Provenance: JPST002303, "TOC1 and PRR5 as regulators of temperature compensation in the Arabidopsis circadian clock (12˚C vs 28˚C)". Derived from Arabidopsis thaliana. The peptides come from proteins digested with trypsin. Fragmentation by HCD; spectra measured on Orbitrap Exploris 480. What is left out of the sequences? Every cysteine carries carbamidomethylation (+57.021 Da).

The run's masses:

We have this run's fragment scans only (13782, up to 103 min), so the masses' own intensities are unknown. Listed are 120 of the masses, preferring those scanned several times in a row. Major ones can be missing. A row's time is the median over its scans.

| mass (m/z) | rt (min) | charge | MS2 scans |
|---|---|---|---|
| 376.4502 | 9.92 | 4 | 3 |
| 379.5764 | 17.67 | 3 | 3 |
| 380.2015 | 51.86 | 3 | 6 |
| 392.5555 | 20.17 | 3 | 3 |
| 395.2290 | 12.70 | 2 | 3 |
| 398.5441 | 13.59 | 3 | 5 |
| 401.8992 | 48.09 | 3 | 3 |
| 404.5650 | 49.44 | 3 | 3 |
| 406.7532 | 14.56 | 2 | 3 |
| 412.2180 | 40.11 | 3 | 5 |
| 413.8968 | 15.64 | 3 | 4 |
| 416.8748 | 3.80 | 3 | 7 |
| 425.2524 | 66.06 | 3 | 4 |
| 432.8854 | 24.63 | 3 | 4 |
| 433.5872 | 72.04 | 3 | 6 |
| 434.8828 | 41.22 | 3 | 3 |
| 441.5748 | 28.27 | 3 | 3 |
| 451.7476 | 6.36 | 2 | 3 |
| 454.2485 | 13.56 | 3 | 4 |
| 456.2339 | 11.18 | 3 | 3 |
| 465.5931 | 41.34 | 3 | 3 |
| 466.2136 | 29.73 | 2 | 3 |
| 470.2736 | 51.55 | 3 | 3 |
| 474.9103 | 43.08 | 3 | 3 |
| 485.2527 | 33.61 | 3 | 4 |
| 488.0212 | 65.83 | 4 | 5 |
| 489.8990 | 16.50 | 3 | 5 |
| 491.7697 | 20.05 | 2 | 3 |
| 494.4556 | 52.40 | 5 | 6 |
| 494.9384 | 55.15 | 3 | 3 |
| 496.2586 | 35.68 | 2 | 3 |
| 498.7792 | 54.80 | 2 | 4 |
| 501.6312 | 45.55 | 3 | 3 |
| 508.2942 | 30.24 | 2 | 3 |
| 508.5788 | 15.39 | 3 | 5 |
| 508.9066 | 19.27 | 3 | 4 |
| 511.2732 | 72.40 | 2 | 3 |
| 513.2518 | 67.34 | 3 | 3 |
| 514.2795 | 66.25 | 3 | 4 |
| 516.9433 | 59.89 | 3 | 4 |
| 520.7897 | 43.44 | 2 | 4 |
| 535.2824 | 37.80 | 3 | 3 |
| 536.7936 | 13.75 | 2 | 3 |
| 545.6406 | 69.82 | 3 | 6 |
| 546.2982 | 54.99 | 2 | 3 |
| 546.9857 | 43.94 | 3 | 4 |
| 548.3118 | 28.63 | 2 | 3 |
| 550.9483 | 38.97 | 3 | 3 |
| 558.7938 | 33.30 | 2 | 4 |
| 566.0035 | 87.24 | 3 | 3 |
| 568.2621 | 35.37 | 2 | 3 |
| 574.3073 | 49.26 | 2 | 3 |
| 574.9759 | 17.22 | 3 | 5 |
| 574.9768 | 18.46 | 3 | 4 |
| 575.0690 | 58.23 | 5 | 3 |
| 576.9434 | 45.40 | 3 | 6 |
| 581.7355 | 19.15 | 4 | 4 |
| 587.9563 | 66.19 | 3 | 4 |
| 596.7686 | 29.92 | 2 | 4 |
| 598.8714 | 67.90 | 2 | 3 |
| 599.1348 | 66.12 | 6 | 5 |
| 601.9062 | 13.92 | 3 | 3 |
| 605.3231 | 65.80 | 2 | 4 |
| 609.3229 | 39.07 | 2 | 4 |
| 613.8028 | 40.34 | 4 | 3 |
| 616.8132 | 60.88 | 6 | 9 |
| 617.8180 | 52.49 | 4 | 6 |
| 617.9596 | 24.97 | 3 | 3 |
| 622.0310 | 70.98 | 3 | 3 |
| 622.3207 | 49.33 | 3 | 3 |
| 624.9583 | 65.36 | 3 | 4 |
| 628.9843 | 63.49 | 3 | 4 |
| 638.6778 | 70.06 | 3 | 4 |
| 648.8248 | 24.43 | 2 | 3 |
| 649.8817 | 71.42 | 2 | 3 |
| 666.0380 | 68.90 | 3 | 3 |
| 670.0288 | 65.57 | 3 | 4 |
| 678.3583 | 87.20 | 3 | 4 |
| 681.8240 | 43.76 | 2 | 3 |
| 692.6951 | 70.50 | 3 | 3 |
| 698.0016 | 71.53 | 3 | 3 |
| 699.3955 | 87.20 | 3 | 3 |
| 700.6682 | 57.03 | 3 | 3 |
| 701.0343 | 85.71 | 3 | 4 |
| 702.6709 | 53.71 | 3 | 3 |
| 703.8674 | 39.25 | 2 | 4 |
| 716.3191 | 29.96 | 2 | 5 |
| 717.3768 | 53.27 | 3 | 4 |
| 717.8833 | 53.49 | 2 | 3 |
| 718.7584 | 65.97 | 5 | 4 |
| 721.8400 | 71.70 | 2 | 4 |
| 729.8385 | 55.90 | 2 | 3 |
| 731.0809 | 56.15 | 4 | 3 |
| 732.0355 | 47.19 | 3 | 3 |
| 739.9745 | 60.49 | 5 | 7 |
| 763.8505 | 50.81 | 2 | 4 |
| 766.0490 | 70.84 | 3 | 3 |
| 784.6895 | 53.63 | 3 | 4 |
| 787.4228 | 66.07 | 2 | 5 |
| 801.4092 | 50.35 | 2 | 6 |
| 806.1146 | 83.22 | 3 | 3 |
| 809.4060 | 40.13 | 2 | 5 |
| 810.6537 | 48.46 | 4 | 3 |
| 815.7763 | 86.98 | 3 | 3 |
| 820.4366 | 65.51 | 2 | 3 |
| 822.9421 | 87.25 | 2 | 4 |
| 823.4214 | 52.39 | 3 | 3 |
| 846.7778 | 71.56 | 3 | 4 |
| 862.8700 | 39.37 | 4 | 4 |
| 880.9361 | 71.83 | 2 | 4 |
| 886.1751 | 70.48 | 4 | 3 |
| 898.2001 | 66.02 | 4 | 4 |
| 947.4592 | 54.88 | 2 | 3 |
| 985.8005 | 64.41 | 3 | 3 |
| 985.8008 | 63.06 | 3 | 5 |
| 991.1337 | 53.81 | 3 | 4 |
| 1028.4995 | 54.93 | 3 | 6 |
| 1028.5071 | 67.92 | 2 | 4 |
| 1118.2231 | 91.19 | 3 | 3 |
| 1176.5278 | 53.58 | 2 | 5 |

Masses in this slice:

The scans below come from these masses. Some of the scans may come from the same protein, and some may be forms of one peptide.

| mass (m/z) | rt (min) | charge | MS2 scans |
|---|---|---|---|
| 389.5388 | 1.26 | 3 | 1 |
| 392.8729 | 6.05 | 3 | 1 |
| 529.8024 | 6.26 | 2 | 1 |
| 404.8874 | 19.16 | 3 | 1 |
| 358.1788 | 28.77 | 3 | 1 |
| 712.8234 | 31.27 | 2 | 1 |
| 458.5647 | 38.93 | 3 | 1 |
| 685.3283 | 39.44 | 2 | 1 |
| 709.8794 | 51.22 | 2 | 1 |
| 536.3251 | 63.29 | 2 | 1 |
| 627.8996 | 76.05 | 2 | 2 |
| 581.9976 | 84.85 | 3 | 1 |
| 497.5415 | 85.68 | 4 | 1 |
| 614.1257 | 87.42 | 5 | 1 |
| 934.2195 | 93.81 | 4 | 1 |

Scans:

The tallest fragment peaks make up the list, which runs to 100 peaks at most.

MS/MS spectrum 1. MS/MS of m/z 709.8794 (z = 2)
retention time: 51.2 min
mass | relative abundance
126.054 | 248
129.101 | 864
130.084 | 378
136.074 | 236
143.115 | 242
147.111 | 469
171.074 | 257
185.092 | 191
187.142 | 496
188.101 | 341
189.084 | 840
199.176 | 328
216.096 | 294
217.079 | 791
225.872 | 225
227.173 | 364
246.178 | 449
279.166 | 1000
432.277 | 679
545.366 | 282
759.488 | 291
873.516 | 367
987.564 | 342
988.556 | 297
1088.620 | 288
Proposed sequence: SENTNNTLLSVVK
Conf.: 99%
From: Uncharacterized protein (AXX17_At1g57500, A0A178W6H9)
Assigned peaks: {"129.10": "y1-H2O", "130.08": "y1-NH3", "147.11": "y1", "188.10": "internal NT-CO", "189.08": "a2", "199.18": "internal LL-CO", "216.10": "internal NT", "217.08": "b2", "227.17": "internal LL", "246.18": "y2", "432.28": "y4", "545.37": "y5", "759.49": "y7", "987.56": "y9", "1088.62": "y10"}

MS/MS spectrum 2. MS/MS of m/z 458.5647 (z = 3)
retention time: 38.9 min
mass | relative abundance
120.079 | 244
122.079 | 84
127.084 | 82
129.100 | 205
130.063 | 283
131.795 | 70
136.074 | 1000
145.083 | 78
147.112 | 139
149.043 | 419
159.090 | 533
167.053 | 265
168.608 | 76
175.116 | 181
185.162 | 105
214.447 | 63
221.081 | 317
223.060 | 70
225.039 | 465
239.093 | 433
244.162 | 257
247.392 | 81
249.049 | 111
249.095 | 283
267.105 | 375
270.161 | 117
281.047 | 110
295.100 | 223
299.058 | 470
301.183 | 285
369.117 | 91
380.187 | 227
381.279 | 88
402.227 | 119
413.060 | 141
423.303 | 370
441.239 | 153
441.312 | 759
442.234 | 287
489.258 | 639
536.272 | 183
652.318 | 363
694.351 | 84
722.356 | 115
Proposed sequence: EHIVGWYSTGPK
Conf.: 99%
From: 26S proteasome non-ATPase regulatory subunit 7 homolog B (RPN8B, Q9C774)
Assigned peaks: {"129.10": "y1-H2O", "136.07": "imm(Y)", "147.11": "y1", "159.09": "imm(W)", "244.16": "y2", "249.10": "b2-H2O", "267.11": "b2", "301.18": "y3", "380.19": "b3", "402.23": "y4", "489.26": "y5", "536.27": "b5", "652.32": "y6", "694.35": "a6", "722.36": "b6"}

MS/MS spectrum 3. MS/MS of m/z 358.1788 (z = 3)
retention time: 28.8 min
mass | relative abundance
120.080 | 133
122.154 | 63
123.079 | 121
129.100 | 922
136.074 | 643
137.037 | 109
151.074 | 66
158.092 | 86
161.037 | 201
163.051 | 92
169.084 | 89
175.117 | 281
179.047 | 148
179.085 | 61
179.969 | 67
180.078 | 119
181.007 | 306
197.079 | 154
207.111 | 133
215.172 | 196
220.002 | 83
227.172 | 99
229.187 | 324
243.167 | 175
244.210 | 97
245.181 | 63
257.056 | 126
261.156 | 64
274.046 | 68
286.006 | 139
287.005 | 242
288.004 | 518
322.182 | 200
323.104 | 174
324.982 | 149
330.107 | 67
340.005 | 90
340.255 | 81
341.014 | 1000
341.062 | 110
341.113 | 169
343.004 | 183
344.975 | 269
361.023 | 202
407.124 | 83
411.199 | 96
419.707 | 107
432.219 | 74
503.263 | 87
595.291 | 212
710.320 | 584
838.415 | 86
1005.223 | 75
Proposed sequence: AYKDCLFR
Conf.: 99%
From: Leucine--tRNA ligase, cytoplasmic (At1g09620, F4I116)
Assigned peaks: {"120.08": "imm(F)", "136.07": "imm(Y)", "158.09": "y1-NH3", "175.12": "y1", "207.11": "a2", "322.18": "y2", "411.20": "y6-NH3^2+", "419.71": "y6^2+", "595.29": "y4", "710.32": "y5", "838.42": "y6"}

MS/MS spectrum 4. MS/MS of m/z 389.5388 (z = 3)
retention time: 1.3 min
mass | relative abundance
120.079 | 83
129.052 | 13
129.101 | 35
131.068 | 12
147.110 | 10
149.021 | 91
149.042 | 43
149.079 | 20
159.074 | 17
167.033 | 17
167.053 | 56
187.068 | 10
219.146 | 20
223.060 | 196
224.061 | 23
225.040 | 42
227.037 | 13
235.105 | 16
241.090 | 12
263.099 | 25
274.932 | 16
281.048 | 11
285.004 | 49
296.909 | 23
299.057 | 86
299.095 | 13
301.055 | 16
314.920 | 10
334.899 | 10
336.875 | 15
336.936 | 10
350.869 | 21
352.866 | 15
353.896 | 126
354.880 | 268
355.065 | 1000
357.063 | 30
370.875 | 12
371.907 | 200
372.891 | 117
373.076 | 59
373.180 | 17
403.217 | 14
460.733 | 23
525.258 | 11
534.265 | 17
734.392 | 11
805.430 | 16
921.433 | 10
Proposed sequence: VFDADTKKDK
Conf.: 90%
From: 26S proteasome non-ATPase regulatory subunit 12 homolog A (RPN5A, Q9FIB6)
Assigned peaks: {"120.08": "imm(F)", "129.10": "y1-H2O", "147.11": "y1", "219.15": "a2", "403.22": "y7^2+", "460.73": "y8^2+", "525.26": "y9-H2O^2+", "534.27": "y9^2+", "734.39": "y6", "805.43": "y7"}

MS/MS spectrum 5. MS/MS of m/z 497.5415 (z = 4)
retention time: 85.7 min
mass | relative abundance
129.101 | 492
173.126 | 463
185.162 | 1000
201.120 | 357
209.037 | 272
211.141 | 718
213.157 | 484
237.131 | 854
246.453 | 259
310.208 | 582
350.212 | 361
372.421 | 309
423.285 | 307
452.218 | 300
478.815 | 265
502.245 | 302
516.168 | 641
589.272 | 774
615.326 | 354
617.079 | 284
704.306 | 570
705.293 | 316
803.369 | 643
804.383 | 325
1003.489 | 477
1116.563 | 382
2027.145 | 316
Proposed sequence: VIVHPLVLLSIVDHYNR
Conf.: 90%
From: 26S proteasome non-ATPase regulatory subunit 7 homolog B (RPN8B, Q9C774)
Assigned peaks: {"185.16": "a2", "213.16": "b2", "310.21": "internal PLV", "350.21": "internal IVH", "452.22": "y3", "502.25": "y8^2+", "589.27": "y4", "615.33": "y10^2+", "704.31": "y5", "803.37": "y6", "1003.49": "y8", "1116.56": "y9"}

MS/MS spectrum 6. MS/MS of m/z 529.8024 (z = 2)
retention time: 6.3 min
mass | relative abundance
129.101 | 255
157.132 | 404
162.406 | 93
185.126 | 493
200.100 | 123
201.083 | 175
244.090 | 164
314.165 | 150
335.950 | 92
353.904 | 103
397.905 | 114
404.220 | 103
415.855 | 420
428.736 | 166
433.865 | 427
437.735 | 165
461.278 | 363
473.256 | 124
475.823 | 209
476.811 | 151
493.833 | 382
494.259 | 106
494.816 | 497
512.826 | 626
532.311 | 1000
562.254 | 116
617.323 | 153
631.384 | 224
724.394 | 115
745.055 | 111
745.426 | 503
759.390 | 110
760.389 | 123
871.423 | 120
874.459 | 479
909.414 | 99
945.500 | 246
Proposed sequence: LAENVAGTRK
Conf.: 99%
From: 26S proteasome non-ATPase regulatory subunit 12 homolog A (RPN5A, Q9FIB6) (or a close relative)
Assigned peaks: {"129.10": "y1-H2O", "157.13": "a2", "185.13": "b2", "201.08": "internal AE", "244.09": "internal EN", "314.17": "b3", "428.74": "y8-H2O^2+", "437.74": "y8^2+", "461.28": "y4", "473.26": "y9^2+", "532.31": "y5", "631.38": "y6", "745.43": "y7", "874.46": "y8", "945.50": "y9"}

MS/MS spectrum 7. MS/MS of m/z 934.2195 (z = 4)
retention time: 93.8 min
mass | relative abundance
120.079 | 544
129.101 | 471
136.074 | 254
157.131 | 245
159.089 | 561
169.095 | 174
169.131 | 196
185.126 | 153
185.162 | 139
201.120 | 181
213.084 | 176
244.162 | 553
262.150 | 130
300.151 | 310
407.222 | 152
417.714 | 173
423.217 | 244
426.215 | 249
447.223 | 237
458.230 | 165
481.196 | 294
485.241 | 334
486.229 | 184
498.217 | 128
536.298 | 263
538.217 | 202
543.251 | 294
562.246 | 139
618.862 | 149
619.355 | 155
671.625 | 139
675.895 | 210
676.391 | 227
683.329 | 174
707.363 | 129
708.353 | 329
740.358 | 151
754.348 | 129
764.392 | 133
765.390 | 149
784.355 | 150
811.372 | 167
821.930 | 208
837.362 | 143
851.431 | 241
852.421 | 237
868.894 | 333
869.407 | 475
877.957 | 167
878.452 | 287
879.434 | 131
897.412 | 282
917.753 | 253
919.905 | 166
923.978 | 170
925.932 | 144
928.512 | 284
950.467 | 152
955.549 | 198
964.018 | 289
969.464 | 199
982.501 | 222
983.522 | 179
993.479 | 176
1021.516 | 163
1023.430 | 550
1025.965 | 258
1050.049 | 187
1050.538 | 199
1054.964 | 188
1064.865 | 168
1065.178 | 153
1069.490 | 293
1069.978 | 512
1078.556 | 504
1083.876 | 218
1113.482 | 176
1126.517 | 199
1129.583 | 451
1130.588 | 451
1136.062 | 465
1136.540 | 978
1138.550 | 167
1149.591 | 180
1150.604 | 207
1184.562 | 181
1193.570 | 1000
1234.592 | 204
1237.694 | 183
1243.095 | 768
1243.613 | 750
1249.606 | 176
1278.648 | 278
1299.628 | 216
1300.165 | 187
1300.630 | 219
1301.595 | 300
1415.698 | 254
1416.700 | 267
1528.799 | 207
Proposed sequence: ALDWGPGGGPDLIVDDGGDATLLIHEGVKAEEIFEK
Conf.: 99%
From: Adenosylhomocysteinase 1 (SAHH1, O23255)
Assigned peaks: {"120.08": "imm(F)", "129.10": "y1-H2O", "157.13": "a2", "159.09": "imm(W)", "185.13": "b2", "300.15": "b3", "423.22": "y3", "481.20": "internal PGGGPD", "486.23": "b4", "536.30": "y4", "543.25": "b5", "619.36": "y16^3+", "708.35": "y12^2+", "754.35": "b8", "811.37": "b9", "928.51": "y16^2+", "964.02": "y17^2+", "1021.52": "y18^2+", "1023.43": "b11", "1050.05": "y19^2+", "1078.56": "y20^2+", "1136.06": "y21^2+", "1136.54": "b12", "1149.59": "y10", "1150.60": "y10 M+1", "1184.56": "y22-H2O^2+", "1193.57": "y22^2+", "1234.59": "y23-NH3^2+", "1243.10": "y23^2+", "1249.61": "b13", "1278.65": "y11", "1415.70": "y12", "1416.70": "y12 M+1", "1528.80": "y13"}

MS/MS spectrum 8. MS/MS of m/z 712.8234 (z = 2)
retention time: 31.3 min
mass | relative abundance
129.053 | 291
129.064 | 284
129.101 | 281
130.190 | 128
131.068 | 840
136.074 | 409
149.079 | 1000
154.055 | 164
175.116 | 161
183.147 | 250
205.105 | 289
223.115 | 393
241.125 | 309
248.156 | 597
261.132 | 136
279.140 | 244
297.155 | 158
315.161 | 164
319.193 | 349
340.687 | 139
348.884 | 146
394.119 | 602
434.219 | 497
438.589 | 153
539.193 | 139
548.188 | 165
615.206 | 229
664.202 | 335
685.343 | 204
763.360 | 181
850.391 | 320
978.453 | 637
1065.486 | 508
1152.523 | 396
Proposed sequence: GAGSSSGASDSSLWR
Conf.: 99%
From: Uncharacterized protein (AXX17_At1g57500, A0A178W6H9)
Assigned peaks: {"129.06": "b2", "175.12": "y1", "763.36": "y6", "850.39": "y7", "978.45": "y9", "1065.49": "y10", "1152.52": "y11"}

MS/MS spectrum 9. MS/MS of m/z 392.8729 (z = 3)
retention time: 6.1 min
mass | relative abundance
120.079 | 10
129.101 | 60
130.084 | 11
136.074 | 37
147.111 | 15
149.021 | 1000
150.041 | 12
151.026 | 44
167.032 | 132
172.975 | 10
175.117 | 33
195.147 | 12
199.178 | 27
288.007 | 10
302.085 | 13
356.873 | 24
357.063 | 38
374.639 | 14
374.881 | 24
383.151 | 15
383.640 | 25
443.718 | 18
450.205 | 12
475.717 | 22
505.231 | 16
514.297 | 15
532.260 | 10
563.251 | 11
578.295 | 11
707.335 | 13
Proposed sequence: LLNEEKQM[Oxidation]R
Conf.: 90%
From: 26S proteasome non-ATPase regulatory subunit 12 homolog A (RPN5A, Q9FIB6) (or a close relative)
Assigned peaks: {"175.12": "y1", "199.18": "a2", "450.21": "y3", "475.72": "y7^2+", "532.26": "y8^2+"}

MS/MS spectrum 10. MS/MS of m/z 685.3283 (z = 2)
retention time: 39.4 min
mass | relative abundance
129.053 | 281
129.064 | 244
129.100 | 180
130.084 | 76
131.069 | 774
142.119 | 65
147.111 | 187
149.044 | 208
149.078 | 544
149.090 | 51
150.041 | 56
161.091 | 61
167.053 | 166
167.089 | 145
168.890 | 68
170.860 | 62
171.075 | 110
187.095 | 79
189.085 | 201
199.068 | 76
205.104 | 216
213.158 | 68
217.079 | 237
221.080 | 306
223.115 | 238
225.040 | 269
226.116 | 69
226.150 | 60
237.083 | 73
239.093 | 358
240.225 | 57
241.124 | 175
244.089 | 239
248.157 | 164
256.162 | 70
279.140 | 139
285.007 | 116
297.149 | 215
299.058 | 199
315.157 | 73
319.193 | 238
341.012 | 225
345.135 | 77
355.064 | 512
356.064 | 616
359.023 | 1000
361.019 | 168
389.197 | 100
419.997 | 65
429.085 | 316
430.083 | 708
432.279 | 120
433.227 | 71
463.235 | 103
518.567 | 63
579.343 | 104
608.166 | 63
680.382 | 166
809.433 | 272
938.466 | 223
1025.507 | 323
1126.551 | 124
Proposed sequence: GADTSEETFLATK
Conf.: 99%
From: 3-hydroxyacyl-CoA dehydrogenase family protein (At3g15290, Q9LDF5)
Assigned peaks: {"129.06": "b2", "129.10": "y1-H2O", "130.08": "y1-NH3", "147.11": "y1", "244.09": "b3", "248.16": "y2", "319.19": "y3", "345.14": "b4", "432.28": "y4", "579.34": "y5", "680.38": "y6", "809.43": "y7", "938.47": "y8", "1025.51": "y9", "1126.55": "y10"}

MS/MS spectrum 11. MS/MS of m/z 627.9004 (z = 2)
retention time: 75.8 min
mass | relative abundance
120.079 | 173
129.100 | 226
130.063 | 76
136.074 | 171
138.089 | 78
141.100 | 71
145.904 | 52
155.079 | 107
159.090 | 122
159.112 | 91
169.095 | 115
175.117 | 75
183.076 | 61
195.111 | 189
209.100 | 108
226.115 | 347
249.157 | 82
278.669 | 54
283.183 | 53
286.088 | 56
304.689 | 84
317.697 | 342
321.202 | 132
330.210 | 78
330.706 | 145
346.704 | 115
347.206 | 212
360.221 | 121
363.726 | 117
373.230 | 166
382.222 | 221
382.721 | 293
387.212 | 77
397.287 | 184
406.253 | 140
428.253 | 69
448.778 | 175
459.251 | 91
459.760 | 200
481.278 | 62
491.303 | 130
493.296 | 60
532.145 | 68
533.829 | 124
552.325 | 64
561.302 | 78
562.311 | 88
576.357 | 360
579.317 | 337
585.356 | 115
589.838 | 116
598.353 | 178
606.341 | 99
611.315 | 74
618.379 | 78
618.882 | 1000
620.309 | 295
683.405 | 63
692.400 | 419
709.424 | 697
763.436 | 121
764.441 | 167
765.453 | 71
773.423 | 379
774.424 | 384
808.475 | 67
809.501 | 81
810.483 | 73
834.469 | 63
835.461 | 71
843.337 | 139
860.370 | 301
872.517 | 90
Proposed sequence: unassigned

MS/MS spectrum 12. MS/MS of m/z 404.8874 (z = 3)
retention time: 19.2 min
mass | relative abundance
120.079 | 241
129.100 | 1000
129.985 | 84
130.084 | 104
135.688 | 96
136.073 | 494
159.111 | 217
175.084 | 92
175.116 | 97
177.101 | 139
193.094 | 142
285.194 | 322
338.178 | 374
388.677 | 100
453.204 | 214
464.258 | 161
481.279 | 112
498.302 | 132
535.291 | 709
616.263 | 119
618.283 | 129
Proposed sequence: KRGVGVYDYR
Conf.: 90%
From: 3-hydroxyacyl-CoA dehydrogenase family protein (At3g15290, Q9LDF5)
Assigned peaks: {"136.07": "imm(Y)", "175.12": "y1", "338.18": "y2", "453.20": "y3", "481.28": "b5-NH3", "616.26": "y4"}

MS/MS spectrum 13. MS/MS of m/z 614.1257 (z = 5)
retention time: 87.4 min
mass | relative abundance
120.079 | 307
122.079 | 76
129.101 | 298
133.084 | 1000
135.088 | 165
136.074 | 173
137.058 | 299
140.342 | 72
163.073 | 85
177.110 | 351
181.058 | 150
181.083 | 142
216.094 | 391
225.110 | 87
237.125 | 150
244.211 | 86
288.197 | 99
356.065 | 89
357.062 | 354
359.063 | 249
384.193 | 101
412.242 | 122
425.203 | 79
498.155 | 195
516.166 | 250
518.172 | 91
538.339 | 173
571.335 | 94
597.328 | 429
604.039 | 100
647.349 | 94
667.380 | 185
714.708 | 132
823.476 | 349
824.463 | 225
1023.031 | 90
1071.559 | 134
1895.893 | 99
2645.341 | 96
Proposed sequence: SQQVFVHVPTEIAAHEVEEIGVEHLLR
Conf.: 60%
From: 26S proteasome non-ATPase regulatory subunit 7 homolog B (RPN8B, Q9C774), if the peptide is right
Assigned peaks: {"120.08": "imm(F)", "216.09": "b2", "288.20": "y2", "412.24": "y7^2+", "538.34": "y4", "647.35": "y11^2+", "667.38": "y5", "714.71": "y19^3+", "823.48": "y7", "1023.03": "y18^2+", "1071.56": "y19^2+"}

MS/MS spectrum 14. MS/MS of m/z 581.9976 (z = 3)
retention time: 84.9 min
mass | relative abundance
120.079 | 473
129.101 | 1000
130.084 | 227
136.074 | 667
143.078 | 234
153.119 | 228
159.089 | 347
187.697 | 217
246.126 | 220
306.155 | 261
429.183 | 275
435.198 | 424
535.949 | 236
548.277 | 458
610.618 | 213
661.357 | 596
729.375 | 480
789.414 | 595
Proposed sequence: AKGSTGQVLLQLLEMR
Conf.: 90%
From: Small ribosomal subunit protein uS4c (rps4, P56799)
Assigned peaks: {"120.08": "b3-H2O^2+", "306.16": "y2", "435.20": "y3", "548.28": "y4", "661.36": "y5", "729.38": "b8", "789.41": "y6"}

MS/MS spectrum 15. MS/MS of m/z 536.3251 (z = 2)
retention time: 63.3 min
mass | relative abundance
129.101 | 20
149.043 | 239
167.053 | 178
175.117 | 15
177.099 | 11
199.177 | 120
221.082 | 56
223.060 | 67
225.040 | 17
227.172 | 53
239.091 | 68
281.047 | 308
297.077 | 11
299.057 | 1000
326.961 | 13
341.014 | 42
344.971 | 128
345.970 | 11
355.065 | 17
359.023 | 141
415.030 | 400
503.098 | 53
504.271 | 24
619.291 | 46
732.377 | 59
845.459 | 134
Proposed sequence: LILLDETVR
Conf.: 90%
From: Uncharacterized protein (AXX17_At1g57500, A0A178W6H9)
Assigned peaks: {"175.12": "y1", "199.18": "a2", "227.17": "b2", "504.27": "y4", "619.29": "y5", "732.38": "y6", "845.46": "y7"}

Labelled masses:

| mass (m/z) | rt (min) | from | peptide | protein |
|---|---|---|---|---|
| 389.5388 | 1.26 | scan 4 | VFDADTKKDK | RPN5A |
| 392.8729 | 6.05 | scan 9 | LLNEEKQM[Oxidation]R | RPN5A (or a close relative) |
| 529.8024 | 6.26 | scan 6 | LAENVAGTRK | RPN5A (or a close relative) |
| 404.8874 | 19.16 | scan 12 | KRGVGVYDYR | 3-hydroxyacyl-CoA dehydrogenase family protein (Q9LDF5) |
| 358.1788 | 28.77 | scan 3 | AYKDCLFR | At1g09620 |
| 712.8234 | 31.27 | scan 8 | GAGSSSGASDSSLWR | Uncharacterized protein (A0A178W6H9) |
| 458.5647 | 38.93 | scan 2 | EHIVGWYSTGPK | RPN8B |
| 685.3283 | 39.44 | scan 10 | GADTSEETFLATK | 3-hydroxyacyl-CoA dehydrogenase family protein (Q9LDF5) |
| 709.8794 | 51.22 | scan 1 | SENTNNTLLSVVK | Uncharacterized protein (A0A178W6H9) |
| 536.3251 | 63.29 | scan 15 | LILLDETVR | Uncharacterized protein (A0A178W6H9) |
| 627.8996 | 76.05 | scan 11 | unknown | - |
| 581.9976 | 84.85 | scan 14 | AKGSTGQVLLQLLEMR | rps4 |
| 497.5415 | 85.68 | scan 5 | VIVHPLVLLSIVDHYNR | RPN8B |
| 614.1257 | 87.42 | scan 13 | SQQVFVHVPTEIAAHEVEEIGVEHLLR (uncertain) | RPN8B, if the peptide is right |
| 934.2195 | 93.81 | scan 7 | ALDWGPGGGPDLIVDDGGDATLLIHEGVKAEEIFEK | SAHH1 |

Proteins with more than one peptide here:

- Scans 1, 8 and 15: 3 peptides of Uncharacterized protein (AXX17_At1g57500, A0A178W6H9). These scans cover residues 64-78, 139-147 and 250-262 of its 669 residues.
- Scans 2 and 5: 2 peptides of 26S proteasome non-ATPase regulatory subunit 7 homolog B (RPN8B, Q9C774). These scans cover residues 17-33 and 96-107 of its 310 residues. Scan 13 may belong here too.
- Scans 4, 6 and 9: 3 peptides of 26S proteasome non-ATPase regulatory subunit 12 homolog A (RPN5A, Q9FIB6). These scans cover residues 14-32 and 180-189 of its 442 residues. 2 of the peptides could also come from a close relative.
- Scans 10 and 12: 2 peptides of 3-hydroxyacyl-CoA dehydrogenase family protein (At3g15290, Q9LDF5). These scans cover residues 157-169 and 275-284 of its 294 residues.